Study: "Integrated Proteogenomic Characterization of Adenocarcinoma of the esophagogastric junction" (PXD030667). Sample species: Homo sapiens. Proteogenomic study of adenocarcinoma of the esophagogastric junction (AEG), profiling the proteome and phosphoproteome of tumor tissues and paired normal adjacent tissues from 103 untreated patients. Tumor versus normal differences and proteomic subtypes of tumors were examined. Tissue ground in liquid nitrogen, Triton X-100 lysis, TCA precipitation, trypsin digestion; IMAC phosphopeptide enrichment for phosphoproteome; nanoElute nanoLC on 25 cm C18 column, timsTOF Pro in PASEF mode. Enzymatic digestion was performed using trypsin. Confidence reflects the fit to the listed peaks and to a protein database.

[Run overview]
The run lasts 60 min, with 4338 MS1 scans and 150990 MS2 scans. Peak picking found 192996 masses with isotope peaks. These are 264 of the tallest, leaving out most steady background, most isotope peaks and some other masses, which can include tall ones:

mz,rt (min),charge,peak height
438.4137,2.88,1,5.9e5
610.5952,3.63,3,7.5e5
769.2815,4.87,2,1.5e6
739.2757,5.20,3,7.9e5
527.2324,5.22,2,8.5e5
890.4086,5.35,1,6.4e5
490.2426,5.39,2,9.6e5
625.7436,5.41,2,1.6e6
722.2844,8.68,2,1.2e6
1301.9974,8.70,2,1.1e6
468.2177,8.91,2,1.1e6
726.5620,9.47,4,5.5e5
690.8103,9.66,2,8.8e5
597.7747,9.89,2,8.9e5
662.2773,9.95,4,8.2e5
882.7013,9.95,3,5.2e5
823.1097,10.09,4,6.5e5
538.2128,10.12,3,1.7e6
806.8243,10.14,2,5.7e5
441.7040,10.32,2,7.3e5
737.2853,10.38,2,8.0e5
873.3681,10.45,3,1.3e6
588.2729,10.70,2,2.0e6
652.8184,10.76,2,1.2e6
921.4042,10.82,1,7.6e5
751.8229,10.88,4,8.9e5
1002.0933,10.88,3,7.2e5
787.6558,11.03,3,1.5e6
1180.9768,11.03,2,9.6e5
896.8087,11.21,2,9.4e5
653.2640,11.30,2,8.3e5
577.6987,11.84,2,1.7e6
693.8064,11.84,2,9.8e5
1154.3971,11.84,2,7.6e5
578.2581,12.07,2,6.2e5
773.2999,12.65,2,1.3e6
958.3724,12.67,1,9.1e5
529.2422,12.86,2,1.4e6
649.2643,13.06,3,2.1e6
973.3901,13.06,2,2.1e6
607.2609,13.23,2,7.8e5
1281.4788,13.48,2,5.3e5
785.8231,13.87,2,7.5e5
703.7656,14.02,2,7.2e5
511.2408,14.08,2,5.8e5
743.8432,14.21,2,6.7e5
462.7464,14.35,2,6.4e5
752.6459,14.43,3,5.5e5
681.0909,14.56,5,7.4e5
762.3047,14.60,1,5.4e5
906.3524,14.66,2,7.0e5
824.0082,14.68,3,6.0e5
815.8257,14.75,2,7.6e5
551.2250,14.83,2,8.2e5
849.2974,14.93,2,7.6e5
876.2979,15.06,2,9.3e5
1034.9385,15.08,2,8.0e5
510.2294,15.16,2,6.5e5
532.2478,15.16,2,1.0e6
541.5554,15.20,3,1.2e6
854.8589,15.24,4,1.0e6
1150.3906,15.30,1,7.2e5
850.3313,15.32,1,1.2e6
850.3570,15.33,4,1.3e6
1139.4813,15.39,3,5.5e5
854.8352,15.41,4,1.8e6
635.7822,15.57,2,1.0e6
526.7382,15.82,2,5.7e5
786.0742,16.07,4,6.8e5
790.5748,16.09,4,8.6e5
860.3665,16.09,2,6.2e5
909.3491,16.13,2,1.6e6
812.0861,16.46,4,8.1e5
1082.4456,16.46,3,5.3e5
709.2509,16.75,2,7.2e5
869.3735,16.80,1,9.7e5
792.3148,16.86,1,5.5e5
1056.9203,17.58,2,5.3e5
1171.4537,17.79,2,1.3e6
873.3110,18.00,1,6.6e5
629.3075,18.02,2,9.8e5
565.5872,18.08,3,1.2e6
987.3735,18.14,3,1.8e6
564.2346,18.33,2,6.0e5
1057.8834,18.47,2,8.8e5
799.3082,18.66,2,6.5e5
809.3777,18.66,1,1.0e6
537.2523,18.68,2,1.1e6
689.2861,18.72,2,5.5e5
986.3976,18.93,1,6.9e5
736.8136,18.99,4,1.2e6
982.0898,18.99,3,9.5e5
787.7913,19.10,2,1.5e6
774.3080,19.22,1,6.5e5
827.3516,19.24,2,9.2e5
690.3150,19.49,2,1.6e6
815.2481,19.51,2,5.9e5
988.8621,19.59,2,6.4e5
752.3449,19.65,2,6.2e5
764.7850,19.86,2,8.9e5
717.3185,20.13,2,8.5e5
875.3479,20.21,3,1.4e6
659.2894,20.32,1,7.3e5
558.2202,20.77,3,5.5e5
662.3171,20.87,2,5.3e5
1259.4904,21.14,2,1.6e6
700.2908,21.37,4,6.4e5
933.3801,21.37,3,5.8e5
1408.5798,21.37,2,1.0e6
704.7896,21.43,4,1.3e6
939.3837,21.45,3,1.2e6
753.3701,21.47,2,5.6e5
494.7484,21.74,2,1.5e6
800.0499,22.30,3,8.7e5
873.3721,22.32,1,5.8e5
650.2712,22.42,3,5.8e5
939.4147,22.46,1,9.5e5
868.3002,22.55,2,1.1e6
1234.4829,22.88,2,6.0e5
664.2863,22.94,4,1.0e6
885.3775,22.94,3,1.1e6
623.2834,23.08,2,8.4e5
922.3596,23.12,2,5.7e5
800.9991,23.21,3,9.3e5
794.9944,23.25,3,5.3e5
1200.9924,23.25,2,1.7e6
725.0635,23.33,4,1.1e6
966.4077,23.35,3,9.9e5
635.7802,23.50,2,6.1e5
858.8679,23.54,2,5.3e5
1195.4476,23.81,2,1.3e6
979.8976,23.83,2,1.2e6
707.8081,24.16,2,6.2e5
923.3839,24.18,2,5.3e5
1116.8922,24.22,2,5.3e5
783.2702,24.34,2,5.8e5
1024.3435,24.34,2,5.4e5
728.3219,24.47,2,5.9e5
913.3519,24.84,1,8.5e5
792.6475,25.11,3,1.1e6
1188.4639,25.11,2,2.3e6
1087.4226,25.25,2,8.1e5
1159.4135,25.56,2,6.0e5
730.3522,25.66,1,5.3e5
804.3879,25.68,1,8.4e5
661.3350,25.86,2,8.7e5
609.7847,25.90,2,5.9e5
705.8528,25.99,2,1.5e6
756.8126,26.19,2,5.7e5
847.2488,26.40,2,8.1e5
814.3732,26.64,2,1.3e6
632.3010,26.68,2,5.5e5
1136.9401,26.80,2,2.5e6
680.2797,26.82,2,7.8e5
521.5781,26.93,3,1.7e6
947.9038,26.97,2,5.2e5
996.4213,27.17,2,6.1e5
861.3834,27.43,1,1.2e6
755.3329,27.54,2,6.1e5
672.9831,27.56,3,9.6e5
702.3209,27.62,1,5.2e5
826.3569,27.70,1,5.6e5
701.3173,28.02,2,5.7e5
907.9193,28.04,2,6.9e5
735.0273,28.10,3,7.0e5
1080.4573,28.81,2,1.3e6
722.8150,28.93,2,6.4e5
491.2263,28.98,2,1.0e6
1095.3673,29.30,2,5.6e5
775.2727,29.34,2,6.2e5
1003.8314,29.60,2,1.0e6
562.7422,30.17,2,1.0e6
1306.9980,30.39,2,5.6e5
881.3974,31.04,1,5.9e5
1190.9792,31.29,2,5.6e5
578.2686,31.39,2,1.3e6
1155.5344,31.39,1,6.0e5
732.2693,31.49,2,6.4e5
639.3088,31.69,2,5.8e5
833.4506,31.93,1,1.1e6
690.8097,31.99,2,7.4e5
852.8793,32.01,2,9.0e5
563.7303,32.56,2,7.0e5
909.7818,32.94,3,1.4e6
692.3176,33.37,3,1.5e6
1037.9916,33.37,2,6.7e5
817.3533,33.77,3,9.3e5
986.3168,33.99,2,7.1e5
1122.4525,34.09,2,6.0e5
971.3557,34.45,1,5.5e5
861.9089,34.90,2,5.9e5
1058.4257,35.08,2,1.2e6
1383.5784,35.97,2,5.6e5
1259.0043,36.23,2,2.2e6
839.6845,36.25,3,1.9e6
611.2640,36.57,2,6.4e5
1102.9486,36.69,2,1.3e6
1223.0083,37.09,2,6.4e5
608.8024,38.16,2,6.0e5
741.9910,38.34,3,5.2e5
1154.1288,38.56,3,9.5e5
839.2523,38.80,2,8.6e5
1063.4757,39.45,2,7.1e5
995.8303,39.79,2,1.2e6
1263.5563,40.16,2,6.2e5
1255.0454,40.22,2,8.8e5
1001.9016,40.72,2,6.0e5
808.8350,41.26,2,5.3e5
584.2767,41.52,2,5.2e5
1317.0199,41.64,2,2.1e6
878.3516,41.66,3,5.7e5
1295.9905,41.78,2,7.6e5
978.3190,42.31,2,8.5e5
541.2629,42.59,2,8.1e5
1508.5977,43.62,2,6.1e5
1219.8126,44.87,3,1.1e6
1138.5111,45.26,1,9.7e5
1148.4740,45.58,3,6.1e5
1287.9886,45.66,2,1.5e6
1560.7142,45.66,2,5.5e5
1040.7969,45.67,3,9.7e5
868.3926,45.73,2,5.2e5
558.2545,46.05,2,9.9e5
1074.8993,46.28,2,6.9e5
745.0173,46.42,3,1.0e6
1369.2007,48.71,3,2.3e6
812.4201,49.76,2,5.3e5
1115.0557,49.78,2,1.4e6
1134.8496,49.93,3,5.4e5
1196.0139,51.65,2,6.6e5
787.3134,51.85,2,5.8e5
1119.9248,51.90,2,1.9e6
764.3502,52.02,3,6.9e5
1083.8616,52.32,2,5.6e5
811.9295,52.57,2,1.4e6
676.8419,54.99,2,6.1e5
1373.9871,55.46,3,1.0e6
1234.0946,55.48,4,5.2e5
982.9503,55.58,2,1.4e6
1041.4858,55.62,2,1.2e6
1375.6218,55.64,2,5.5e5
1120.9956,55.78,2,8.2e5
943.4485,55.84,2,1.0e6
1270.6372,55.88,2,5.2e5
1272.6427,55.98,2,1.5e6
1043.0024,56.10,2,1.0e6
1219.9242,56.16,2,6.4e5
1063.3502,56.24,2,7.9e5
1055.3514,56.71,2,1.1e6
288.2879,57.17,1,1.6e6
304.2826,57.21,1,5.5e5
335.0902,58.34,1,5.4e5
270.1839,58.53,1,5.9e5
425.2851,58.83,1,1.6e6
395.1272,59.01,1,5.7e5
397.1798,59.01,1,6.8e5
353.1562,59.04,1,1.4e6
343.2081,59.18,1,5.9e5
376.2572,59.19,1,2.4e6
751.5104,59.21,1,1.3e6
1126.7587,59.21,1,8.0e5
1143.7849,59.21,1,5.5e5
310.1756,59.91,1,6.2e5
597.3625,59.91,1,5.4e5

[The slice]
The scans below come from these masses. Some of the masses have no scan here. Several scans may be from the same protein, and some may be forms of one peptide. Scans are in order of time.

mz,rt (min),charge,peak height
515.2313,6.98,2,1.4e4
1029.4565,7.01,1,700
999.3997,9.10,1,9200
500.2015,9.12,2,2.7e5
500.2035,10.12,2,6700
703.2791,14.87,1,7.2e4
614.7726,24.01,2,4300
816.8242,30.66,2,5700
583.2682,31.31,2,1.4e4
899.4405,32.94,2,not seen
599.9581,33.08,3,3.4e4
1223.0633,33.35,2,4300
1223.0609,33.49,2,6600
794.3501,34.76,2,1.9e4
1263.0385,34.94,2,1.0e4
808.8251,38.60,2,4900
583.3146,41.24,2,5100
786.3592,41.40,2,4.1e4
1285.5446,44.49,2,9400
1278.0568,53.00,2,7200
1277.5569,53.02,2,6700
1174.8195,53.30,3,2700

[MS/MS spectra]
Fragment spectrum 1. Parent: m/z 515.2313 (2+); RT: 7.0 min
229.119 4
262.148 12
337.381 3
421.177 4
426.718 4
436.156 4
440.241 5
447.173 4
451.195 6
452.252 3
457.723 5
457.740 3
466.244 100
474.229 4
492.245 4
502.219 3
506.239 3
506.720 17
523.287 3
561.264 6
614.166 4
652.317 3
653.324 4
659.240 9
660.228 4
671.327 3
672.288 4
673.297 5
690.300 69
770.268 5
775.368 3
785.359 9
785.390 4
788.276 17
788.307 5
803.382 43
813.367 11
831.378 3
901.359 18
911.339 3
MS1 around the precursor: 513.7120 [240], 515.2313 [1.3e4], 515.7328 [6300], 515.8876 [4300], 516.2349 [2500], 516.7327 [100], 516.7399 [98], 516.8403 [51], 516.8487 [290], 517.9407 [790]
Fragment assignments:
mz,ion
262.15,y2
492.25,y4
659.24,y5
788.28,y6
901.36,y7
451.20,y7^2
474.23,y4-H2O
561.26,y5-H3PO4
690.30,y6-H3PO4
770.27,y6-H2O
803.38,y7-H3PO4
466.24,prec-H3PO4^2
506.72,prec-NH3^2
Possible peptides:
- KLES[+79.9663]TESR, probability 0.85
- KLEST[+79.9663]ESR, probability 0.10
Too few site-determining ions to place the modification firmly.

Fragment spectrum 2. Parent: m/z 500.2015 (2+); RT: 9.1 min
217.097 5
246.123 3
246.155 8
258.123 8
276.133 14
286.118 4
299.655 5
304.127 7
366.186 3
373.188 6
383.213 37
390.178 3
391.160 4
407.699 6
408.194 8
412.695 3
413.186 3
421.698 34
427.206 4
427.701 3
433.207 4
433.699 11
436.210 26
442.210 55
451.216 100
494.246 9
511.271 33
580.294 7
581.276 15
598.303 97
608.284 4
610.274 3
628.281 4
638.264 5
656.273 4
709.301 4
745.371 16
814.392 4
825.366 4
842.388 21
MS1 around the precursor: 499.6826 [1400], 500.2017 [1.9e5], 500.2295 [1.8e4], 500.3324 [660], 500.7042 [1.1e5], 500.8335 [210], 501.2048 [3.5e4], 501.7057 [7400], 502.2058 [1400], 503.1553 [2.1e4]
Fragment assignments:
mz,ion
246.16,y2
383.21,y3
511.27,y4
598.30,y5
299.66,y5^2
745.37,y6
373.19,y6^2
366.19,y3-NH3
494.25,y4-NH3
580.29,y5-H2O
581.28,y5-NH3
814.39,y7-H3PO4
407.70,y7-H3PO4^2
304.13,b3-H3PO4
391.16,b4-H3PO4
656.27,b6-H3PO4
451.22,prec-H3PO4^2
Possible peptides:
- SS[+79.9663]FSQHAR, probability 0.90
- S[+79.9663]SFSQHAR, probability 0.05
Too few site-determining ions to place the modification firmly.

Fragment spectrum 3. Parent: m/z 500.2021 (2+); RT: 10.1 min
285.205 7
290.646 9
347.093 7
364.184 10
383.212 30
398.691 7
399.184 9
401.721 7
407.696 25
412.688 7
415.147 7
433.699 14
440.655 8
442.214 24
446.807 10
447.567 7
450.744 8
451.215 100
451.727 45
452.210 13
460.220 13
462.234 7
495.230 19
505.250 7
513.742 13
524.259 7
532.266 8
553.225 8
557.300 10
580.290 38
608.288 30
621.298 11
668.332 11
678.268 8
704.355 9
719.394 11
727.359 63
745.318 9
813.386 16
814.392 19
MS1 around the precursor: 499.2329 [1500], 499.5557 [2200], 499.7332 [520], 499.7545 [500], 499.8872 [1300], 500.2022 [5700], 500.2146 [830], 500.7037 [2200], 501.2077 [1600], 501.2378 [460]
Fragment assignments:
mz,ion
383.21,y3
678.27,y5
580.29,y5-H3PO4
290.65,y5-H3PO4^2
727.36,y6-H3PO4
364.18,y6-H3PO4^2
814.39,y7-H3PO4
407.70,y7-H3PO4^2
451.22,prec-H3PO4^2
Possible peptides:
- SSFS[+79.9663]QHAR, probability 0.99

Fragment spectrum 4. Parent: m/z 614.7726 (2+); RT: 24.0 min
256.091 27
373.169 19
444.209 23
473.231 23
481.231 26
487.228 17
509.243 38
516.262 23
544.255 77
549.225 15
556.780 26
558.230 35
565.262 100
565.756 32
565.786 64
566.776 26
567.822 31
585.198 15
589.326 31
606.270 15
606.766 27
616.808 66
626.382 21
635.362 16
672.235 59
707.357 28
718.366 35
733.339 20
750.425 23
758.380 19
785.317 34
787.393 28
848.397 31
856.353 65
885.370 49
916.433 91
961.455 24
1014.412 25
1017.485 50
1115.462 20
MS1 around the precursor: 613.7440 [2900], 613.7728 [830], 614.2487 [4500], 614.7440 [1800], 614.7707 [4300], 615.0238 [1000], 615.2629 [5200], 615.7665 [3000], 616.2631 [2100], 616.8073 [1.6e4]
Fragment assignments:
mz,ion
589.33,y5
718.37,y6
885.37,y7
1014.41,y8
1115.46,y9
558.23,y9^2
787.39,y7-H3PO4
916.43,y8-H3PO4
1017.49,y9-H3PO4
509.24,y9-H3PO4^2
549.23,y9-H2O^2
565.79,prec-H3PO4^2
606.27,prec-NH3^2
Possible peptides:
- ITES[+79.9663]EEVVSR, probability 0.99

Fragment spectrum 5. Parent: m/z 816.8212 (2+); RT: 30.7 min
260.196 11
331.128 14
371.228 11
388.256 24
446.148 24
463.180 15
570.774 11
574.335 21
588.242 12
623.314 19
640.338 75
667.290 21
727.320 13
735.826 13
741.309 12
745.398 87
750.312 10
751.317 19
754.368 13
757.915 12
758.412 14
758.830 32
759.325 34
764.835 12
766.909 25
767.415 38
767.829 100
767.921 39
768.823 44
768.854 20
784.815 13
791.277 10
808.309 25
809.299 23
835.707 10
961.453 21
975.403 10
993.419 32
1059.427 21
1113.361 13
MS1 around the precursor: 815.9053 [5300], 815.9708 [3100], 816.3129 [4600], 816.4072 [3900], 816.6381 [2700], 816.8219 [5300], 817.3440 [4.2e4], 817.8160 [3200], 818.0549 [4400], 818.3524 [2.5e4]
Fragment assignments:
mz,ion
260.20,y2
388.26,y3
574.34,y4
745.40,y6
1059.43,y8
331.13,b3
446.15,b4
371.23,y3-NH3
961.45,y8-H3PO4
667.29,y11-H3PO4^2
767.83,prec-H3PO4^2
784.82,prec-CH4SO^2
808.31,prec-NH3^2
Possible peptides:
- SNEDQS[+79.9663]M[+15.9949]GNWQIK, probability 0.99

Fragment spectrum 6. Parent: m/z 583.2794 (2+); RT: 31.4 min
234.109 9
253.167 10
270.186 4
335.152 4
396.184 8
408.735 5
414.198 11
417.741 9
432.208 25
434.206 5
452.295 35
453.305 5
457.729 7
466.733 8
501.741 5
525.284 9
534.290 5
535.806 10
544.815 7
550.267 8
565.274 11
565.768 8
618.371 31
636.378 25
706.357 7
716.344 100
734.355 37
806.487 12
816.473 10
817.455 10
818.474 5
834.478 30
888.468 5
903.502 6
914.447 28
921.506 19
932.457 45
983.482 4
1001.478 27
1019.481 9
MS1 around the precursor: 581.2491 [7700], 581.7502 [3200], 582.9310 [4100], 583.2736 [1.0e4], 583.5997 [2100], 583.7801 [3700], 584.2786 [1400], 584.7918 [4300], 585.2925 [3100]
Fragment assignments:
mz,ion
234.11,y2
335.15,y3
432.21,y4
550.27,b4
734.36,b6
932.46,b8
466.73,b8^2
1019.48,b9
414.20,y4-H2O
253.17,b2-NH3
452.30,b4-H3PO4
636.38,b6-H3PO4
716.34,b6-H2O
834.48,b8-H3PO4
914.45,b8-H2O
417.74,b8-H3PO4^2
457.73,b8-H2O^2
921.51,b9-H3PO4
1001.48,b9-H2O
501.74,b9-NH3^2
706.36,a6
534.29,prec-H3PO4^2
Possible peptides:
- LRLS[+79.9663]PSPTSQ, probability 0.99

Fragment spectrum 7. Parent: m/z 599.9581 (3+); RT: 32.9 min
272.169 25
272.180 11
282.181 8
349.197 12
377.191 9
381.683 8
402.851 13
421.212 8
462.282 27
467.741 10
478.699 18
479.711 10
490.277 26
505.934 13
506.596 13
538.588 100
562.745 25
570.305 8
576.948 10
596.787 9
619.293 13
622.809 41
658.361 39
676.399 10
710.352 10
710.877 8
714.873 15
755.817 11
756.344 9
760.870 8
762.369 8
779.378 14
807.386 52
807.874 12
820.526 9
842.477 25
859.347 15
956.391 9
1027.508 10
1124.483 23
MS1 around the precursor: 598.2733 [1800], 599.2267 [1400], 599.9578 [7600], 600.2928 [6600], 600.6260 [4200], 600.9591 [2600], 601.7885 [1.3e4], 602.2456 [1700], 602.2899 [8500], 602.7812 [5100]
Fragment assignments:
mz,ion
272.17,y2
859.35,y7
956.39,y8
478.70,y8^2
1124.48,y10
562.75,y10^2
619.29,y11^2
807.39,y15^2
538.59,y15^3
282.18,b3
842.48,b9
570.31,y11-H3PO4^2
714.87,b15-H3PO4^2
377.19,internal PAAH
490.28,internal PAAHI
Possible peptides:
- ALPAAHIPAPPHEGS[+79.9663]PR, probability 0.90

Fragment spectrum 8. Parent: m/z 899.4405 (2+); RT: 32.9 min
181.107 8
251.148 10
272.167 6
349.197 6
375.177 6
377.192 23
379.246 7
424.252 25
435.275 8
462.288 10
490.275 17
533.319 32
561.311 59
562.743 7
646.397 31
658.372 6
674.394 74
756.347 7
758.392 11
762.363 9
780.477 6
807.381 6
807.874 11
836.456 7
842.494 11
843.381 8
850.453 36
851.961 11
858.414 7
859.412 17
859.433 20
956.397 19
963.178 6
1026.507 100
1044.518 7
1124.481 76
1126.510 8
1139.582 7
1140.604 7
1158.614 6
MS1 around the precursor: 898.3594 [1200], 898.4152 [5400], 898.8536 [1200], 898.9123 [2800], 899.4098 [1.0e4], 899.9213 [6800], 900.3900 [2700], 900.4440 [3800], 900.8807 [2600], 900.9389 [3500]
The same neutral mass as scan 7, at another charge and at about the same time. Shared peaks include scan 7's b9, y2, y8, y10, y10^2 and y15^2.
Fragment assignments:
mz,ion
272.17,y2
956.40,y8
1124.48,y10
562.74,y10^2
807.38,y15^2
424.25,b5
561.31,b6
674.39,b7
842.49,b9
858.41,y8-H3PO4
1026.51,y10-H3PO4
1139.58,y11-H3PO4
758.39,y15-H3PO4^2
533.32,a6
646.40,a7
850.45,prec-H3PO4^2
251.15,internal HI
377.19,internal PAAH
490.28,internal PAAHI
Possible peptides:
- ALPAAHIPAPPHEGS[+79.9663]PR, probability 0.90

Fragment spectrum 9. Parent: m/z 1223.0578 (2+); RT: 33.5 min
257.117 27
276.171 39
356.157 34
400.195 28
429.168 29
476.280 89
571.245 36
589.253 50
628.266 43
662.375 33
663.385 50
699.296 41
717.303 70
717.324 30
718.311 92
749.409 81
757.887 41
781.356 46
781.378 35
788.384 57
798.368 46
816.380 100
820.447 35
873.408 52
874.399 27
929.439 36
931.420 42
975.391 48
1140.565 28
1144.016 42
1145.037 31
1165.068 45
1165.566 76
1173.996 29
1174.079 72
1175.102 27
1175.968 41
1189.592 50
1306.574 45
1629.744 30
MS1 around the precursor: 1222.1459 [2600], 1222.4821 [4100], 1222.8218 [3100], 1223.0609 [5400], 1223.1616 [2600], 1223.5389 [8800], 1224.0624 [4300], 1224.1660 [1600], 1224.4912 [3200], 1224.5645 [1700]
Fragment assignments:
mz,ion
276.17,y2
476.28,y4
662.38,y6
749.41,y7
820.45,y8
1629.74,y17
1144.02,y25^2
589.25,b8
717.32,b9
816.38,b10
873.41,b11
1140.57,b14
356.16,b5-H2O
571.25,b8-H2O
699.30,b9-H2O
798.37,b10-H2O
788.38,a10
1174.08,prec-H3PO4^2
Possible peptides:
- ASASGSGAQVGGPISS[+79.9663]GSSASSVTVTR, probability 0.45
- ASASGSGAQVGGPIS[+79.9663]SGSSASSVTVTR, probability 0.15
- ASASGSGAQVGGPISSGSS[+79.9663]ASSVTVTR, probability 0.15
- ASASGSGAQVGGPISSGS[+79.9663]SASSVTVTR, probability 0.15
Too few site-determining ions to place the modification firmly.

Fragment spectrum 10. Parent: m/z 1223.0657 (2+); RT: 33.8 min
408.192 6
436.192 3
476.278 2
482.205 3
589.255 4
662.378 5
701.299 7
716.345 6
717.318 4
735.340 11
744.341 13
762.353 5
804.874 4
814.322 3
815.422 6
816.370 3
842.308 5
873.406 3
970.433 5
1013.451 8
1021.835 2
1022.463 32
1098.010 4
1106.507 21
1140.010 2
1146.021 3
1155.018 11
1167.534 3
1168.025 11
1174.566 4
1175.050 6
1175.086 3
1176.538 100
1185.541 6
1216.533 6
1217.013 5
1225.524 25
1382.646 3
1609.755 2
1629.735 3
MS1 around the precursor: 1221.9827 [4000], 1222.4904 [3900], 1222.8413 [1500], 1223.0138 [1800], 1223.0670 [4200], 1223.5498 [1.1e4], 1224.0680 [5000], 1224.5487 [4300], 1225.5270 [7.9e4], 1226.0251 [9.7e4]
Fragment assignments:
mz,ion
476.28,y4
662.38,y6
1629.74,y17
589.26,b8
717.32,b9
816.37,b10
873.41,b11
970.43,y9-NH3
701.30,y14-NH3^2
Possible peptides:
- ASASGSGAQVGGPISSGSSAS[+79.9663]SVTVTR, probability 0.15
- ASASGSGAQVGGPISSGSS[+79.9663]ASSVTVTR, probability 0.15
- ASASGSGAQVGGPISSGS[+79.9663]SASSVTVTR, probability 0.10
- ASASGSGAQVGGPISS[+79.9663]GSSASSVTVTR, probability 0.10
Too few site-determining ions to place the modification firmly.

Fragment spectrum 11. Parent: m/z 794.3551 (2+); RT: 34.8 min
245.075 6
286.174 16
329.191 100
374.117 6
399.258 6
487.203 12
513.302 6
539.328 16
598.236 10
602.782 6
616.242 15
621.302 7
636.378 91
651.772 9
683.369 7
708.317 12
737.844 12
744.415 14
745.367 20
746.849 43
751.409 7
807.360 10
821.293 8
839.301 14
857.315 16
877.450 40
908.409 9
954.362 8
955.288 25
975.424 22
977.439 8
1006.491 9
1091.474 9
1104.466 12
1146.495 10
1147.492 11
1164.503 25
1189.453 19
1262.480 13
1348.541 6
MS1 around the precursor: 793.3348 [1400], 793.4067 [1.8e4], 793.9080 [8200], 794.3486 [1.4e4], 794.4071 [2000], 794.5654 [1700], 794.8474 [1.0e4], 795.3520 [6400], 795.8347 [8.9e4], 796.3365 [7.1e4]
Fragment assignments:
mz,ion
621.30,y5
807.36,y7
908.41,y8
1189.45,y10
651.77,y11^2
708.32,y12^2
286.17,b3
399.26,b4
513.30,b5
329.19,y3-CH4SO
977.44,y9-H3PO4
1091.47,y10-H3PO4
602.78,y11-H3PO4^2
683.37,b7-H3PO4
745.37,prec-H3PO4^2
Possible peptides:
- TALINS[+79.9663]TGEEVAM[+15.9949]R, probability 0.98

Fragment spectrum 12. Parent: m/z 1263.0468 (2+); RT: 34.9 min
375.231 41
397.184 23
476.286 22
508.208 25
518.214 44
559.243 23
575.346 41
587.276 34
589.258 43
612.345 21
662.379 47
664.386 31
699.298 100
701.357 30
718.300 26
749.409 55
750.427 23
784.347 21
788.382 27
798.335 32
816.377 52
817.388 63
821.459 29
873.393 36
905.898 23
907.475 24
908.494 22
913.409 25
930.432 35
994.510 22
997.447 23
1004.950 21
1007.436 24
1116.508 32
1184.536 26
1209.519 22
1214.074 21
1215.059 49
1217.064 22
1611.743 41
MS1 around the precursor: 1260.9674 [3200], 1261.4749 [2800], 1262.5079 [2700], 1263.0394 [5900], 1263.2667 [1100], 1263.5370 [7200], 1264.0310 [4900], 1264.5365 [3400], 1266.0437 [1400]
Fragment assignments:
mz,ion
375.23,y3
476.29,y4
575.35,y5
662.38,y6
749.41,y7
907.48,y9
994.51,y10
798.34,y15^2
518.21,b7
589.26,b8
816.38,b10
873.39,b11
930.43,b12
1611.74,y17-H3PO4
699.30,b9-H2O
788.38,a10
Possible peptides:
- ASASGSGAQVGGPIS[+79.9663]S[+79.9663]GSSASSVTVTR, probability 0.70
- ASASGSGAQVGGPIS[+79.9663]SGS[+79.9663]SASSVTVTR, probability 0.10
- ASASGSGAQVGGPISS[+79.9663]GS[+79.9663]SASSVTVTR, probability 0.05
Too few site-determining ions to place the modification firmly.

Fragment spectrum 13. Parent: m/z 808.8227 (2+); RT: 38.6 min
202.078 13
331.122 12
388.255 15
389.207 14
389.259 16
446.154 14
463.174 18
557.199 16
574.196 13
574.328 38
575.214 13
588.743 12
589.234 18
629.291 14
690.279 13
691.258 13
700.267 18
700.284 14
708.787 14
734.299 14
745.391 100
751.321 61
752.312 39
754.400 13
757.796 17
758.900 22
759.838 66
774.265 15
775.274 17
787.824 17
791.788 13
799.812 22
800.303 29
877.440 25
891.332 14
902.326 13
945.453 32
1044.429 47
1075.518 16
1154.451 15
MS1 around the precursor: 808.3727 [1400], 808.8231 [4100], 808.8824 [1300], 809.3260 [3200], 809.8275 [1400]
Relative to scan 5, this peptide measures about 16.00 Da lighter. The peaks in common include that scan's b3, b4, y3, y4 and y6.
Fragment assignments:
mz,ion
388.26,y3
574.33,y4
745.39,y6
202.08,b2
331.12,b3
446.15,b4
574.20,b5
945.45,y8-H3PO4
1154.45,y9-NH3
774.27,b7-H3PO4
759.84,prec-H3PO4^2
799.81,prec-H2O^2
800.30,prec-NH3^2
Possible peptides:
- SNEDQS[+79.9663]MGNWQIK, probability 0.99

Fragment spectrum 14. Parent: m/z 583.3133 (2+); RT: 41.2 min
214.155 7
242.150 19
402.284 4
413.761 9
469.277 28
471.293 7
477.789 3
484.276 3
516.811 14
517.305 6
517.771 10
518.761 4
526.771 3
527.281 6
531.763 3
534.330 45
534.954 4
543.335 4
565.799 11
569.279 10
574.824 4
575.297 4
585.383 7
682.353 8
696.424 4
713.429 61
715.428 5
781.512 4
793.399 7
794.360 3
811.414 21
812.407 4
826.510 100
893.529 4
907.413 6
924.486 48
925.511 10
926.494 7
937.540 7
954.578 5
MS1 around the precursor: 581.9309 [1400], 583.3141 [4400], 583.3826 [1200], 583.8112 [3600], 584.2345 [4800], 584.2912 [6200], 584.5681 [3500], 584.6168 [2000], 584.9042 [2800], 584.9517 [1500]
Fragment assignments:
mz,ion
402.28,y3
569.28,y4
682.35,y5
811.41,y6
924.49,y7
526.77,y8^2
242.15,b2
484.28,b4
713.43,y6-H3PO4
793.40,y6-H2O
826.51,y7-H3PO4
413.76,y7-H3PO4^2
954.58,y8-H3PO4
477.79,y8-H3PO4^2
517.77,y8-H2O^2
893.53,b8-H3PO4
214.16,a2
534.33,prec-H3PO4^2
Possible peptides:
- LQLELS[+79.9663]KVR, probability 0.99

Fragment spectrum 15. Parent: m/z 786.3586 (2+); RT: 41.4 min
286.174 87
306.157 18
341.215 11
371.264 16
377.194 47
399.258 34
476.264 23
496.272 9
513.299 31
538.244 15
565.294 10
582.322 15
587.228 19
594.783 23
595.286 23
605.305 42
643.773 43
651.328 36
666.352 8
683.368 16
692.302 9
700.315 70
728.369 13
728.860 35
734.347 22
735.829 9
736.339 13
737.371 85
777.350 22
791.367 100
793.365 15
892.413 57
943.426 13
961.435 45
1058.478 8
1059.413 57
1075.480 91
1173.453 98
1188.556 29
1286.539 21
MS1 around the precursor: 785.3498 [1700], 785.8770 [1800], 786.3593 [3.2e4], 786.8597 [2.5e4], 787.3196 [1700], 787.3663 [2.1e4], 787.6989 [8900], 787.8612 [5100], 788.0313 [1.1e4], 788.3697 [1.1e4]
Against scan 11, the neutral mass is about 15.99 Da lighter. Shared peaks include scan 11's b3, b4 and b5. Moved by the same mass, divided by the ion's charge: scan 11's y5 to 605.31, y7 to 791.37, y8 to 892.41, y10 to 1173.45, y11^2 to 643.77.
Fragment assignments:
mz,ion
306.16,y2
377.19,y3
476.26,y4
605.31,y5
734.35,y6
791.37,y7
892.41,y8
1059.41,y9
1173.45,y10
587.23,y10^2
1286.54,y11
643.77,y11^2
700.32,y12^2
735.83,y13^2
286.17,b3
399.26,b4
513.30,b5
961.44,y9-H3PO4
1075.48,y10-H3PO4
538.24,y10-H3PO4^2
1188.56,y11-H3PO4
594.78,y11-H3PO4^2
651.33,y12-H3PO4^2
496.27,b5-NH3
582.32,b6-H3PO4
683.37,b7-H3PO4
371.26,a4
737.37,prec-H3PO4^2
777.35,prec-H2O^2
341.22,internal LIN
595.29,y11-H3PO4^2 M+1
Possible peptides:
- TALINS[+79.9663]TGEEVAMR, probability 0.99

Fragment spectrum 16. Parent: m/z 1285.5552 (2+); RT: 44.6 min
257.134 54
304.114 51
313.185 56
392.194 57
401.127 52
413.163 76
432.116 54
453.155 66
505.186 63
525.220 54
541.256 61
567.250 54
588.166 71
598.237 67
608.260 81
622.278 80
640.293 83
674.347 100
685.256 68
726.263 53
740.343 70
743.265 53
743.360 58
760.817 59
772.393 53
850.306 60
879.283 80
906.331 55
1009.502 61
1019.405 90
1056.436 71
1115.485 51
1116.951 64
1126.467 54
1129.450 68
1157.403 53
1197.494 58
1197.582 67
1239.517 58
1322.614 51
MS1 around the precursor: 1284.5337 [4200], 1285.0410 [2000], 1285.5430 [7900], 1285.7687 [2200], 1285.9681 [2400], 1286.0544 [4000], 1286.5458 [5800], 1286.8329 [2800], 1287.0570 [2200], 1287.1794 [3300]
Fragment assignments:
mz,ion
674.35,y6
1197.49,y11
906.33,b9
1019.41,b10
413.16,b4-H2O
Possible peptides:
- DEVSDTDSGIILQSGPDS[+79.9663]PVSPM[+15.9949]K, probability 0.50
- DEVSDTDSGIILQSGPDSPVS[+79.9663]PM[+15.9949]K, probability 0.05
Too few site-determining ions to place the modification firmly.

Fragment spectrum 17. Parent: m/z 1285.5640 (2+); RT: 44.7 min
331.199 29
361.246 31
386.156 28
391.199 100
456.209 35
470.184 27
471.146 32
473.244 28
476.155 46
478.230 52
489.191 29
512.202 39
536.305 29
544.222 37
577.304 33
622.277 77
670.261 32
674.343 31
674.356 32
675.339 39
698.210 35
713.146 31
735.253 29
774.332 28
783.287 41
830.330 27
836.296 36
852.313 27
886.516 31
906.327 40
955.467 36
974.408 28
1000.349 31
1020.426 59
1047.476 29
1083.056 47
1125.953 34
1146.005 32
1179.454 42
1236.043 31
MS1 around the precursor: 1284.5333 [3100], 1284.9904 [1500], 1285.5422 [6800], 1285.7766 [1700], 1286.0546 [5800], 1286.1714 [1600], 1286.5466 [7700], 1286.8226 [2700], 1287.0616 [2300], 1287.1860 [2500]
Fragment assignments:
mz,ion
391.20,y3
478.23,y4
577.30,y5
674.36,y6
906.33,b9
Possible peptides:
- DEVSDTDSGIILQSGPDS[+79.9663]PVSPM[+15.9949]K, probability 0.85

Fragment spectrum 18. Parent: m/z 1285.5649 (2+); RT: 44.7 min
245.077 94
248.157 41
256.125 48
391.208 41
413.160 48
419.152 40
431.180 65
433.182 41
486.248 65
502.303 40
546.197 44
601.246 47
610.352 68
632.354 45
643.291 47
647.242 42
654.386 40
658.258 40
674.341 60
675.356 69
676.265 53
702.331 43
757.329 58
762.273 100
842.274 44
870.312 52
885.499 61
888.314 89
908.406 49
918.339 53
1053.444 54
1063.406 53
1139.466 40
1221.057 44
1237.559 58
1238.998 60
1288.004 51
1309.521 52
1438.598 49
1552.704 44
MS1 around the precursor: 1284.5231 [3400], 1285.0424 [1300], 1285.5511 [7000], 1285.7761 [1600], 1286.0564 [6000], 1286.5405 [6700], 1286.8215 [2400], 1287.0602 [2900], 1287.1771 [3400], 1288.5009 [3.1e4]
Fragment assignments:
mz,ion
391.21,y3
674.34,y6
1053.44,y9
245.08,b2
431.18,b4
546.20,b5
647.24,b6
762.27,b7
610.35,y6-CH4SO
413.16,b4-H2O
888.31,b9-H2O
Possible peptides:
- DEVSDTDSGIILQSGPDS[+79.9663]PVSPM[+15.9949]K, probability 0.70
- DEVSDTDSGIILQSGPDSPVS[+79.9663]PM[+15.9949]K, probability 0.15
Too few site-determining ions to place the modification firmly.

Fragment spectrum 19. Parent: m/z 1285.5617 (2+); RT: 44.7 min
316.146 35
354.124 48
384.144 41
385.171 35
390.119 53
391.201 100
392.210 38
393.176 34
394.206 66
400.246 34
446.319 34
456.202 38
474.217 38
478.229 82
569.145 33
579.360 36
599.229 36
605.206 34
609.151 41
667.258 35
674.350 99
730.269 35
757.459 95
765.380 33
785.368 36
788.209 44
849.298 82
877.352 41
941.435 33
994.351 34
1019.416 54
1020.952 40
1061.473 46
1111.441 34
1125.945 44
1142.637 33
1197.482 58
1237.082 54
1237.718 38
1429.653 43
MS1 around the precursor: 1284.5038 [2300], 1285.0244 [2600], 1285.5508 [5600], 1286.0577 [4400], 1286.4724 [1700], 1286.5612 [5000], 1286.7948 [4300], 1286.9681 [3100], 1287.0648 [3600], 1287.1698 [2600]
Same precursor as scan 17 and at about the same time. Shared peaks include scan 17's y3, y4 and y6.
Fragment assignments:
mz,ion
391.20,y3
478.23,y4
674.35,y6
1197.48,y11
849.30,b8
1019.42,b10
1061.47,y20-H2O^2
316.15,a3
Possible peptides:
- DEVSDTDSGIILQSGPDS[+79.9663]PVSPM[+15.9949]K, probability 0.85

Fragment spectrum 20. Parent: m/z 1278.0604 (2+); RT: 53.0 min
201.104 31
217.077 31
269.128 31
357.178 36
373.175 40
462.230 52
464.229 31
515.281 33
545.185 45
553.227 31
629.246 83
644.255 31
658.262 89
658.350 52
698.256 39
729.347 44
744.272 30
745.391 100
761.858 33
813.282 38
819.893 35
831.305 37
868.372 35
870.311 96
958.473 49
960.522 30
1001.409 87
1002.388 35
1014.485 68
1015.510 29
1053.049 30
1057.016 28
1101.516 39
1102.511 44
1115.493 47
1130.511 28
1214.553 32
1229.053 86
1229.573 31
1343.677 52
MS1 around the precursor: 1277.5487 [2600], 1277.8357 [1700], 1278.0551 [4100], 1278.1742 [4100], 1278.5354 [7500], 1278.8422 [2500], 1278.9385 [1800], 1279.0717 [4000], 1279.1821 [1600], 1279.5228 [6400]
Fragment assignments:
mz,ion
462.23,y4
658.35,y6
745.39,y7
1014.49,y10
1101.52,y11
1229.57,y12
1057.02,y21-H3PO4^2
629.25,b6-H3PO4
744.27,b7-H3PO4
831.31,b8-H3PO4
1001.41,b10-H3PO4
217.08,a2
1102.51,y11 M+1
Possible peptides:
- DEVS[+79.9663]DTDSGIILQSGPDSPVSPMK isolated at M+1, probability 0.50
- DEVSDTDS[+79.9663]GIILQSGPDSPVSPMK isolated at M+1, probability 0.25
- DEVSDT[+79.9663]DSGIILQSGPDSPVSPMK isolated at M+1, probability 0.15
Too few site-determining ions to place the modification firmly.

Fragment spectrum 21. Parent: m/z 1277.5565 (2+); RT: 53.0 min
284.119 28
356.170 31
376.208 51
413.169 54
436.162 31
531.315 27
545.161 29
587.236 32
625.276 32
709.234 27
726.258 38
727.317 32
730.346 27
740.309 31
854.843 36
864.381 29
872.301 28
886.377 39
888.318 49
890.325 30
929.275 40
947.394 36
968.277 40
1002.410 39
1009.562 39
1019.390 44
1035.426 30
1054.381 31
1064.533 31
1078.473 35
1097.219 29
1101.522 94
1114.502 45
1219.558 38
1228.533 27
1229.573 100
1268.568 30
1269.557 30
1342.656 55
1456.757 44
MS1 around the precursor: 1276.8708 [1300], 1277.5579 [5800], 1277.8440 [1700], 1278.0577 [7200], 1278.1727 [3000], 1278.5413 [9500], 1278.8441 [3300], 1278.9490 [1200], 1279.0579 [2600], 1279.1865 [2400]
Fragment assignments:
mz,ion
1101.52,y11
1229.57,y12
1342.66,y13
929.28,b8
413.17,b4-H3PO4
888.32,b9-H3PO4
968.28,b9-H2O
1114.50,b11-H3PO4
1268.57,prec-H2O^2
Possible peptides:
- DEVS[+79.9663]DTDSGIILQSGPDSPVSPMK, probability 0.55
- DEVSDTDS[+79.9663]GIILQSGPDSPVSPMK, probability 0.20
- DEVSDT[+79.9663]DSGIILQSGPDSPVSPMK, probability 0.10
Too few site-determining ions to place the modification firmly.

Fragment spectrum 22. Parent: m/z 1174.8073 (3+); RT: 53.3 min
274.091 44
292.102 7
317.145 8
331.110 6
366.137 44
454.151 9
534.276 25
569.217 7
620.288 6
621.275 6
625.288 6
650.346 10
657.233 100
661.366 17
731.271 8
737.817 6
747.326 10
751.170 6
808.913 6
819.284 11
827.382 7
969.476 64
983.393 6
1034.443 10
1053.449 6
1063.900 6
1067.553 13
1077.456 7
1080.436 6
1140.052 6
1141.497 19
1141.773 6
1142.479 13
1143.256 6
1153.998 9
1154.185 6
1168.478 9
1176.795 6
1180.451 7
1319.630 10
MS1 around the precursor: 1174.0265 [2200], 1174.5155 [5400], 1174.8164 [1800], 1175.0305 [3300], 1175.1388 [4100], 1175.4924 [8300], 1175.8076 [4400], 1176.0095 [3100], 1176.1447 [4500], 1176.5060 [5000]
Fragment assignments:
mz,ion
661.37,y5
1067.55,y9
534.28,y9^2
731.27,b6
737.82,y12-NH3^2
969.48,y17-H3PO4^2
1168.48,prec-H2O^3
Possible peptides:
- VEEEDEEDHMWGQDSTLQDT[+79.9663]PPPDPEIFR isolated at M+1, probability 0.40
- VEEEDEEDHMWGQ[+0.9840]DSTLQDT[+79.9663]PPPDPEIFR, probability 0.10
Deamidation and a 13C precursor both add about 1 Da.

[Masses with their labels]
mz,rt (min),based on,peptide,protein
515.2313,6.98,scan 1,KLES[+79.9663]TESR (site uncertain),LMNA
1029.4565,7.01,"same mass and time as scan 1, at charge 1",KLES[+79.9663]TESR (site uncertain),LMNA
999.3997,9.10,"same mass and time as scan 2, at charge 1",SS[+79.9663]FSQHAR (site uncertain),LMNA
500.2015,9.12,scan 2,SS[+79.9663]FSQHAR (site uncertain),LMNA
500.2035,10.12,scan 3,SSFS[+79.9663]QHAR,LMNA
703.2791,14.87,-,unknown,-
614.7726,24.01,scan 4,ITES[+79.9663]EEVVSR,LMNA
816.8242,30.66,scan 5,SNEDQS[+79.9663]M[+15.9949]GNWQIK,LMNA
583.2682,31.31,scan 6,LRLS[+79.9663]PSPTSQ,LMNA
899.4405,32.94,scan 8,ALPAAHIPAPPHEGS[+79.9663]PR,ZKSCAN1
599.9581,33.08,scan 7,ALPAAHIPAPPHEGS[+79.9663]PR,ZKSCAN1
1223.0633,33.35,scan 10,ASASGSGAQVGGPISSGSSAS[+79.9663]SVTVTR (only a guess),"LMNA, if the peptide is right"
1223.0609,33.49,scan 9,ASASGSGAQVGGPISS[+79.9663]GSSASSVTVTR (site uncertain),LMNA
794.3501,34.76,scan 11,TALINS[+79.9663]TGEEVAM[+15.9949]R,LMNA
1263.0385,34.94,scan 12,ASASGSGAQVGGPIS[+79.9663]S[+79.9663]GSSASSVTVTR (site uncertain),LMNA
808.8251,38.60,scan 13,SNEDQS[+79.9663]MGNWQIK,LMNA
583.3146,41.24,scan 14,LQLELS[+79.9663]KVR,LMNA
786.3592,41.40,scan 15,TALINS[+79.9663]TGEEVAMR,LMNA
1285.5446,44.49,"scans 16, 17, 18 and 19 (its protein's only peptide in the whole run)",DEVSDTDSGIILQSGPDS[+79.9663]PVSPM[+15.9949]K,INAVA (rests on one peptide)
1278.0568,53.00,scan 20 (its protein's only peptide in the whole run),DEVS[+79.9663]DTDSGIILQSGPDSPVSPMK isolated at M+1 (site uncertain),INAVA (rests on one peptide)
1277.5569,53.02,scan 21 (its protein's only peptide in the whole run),DEVS[+79.9663]DTDSGIILQSGPDSPVSPMK (site uncertain),INAVA (rests on one peptide)
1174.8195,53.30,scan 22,VEEEDEEDHMWGQDSTLQDT[+79.9663]PPPDPEIFR isolated at M+1 (only a guess),"ZKSCAN1, if the peptide is right"

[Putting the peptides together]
- Scans 1, 2, 3, 4, 5, 6, 9, 11, 12, 13, 14 and 15: 8 peptides of Prelamin-A/C (LMNA, P02545). These scans cover residues 63-72, 102-110, 387-396, 420-435, 458-470, 528-541 and 598-624 of its 664 residues. Scan 10 may belong here too.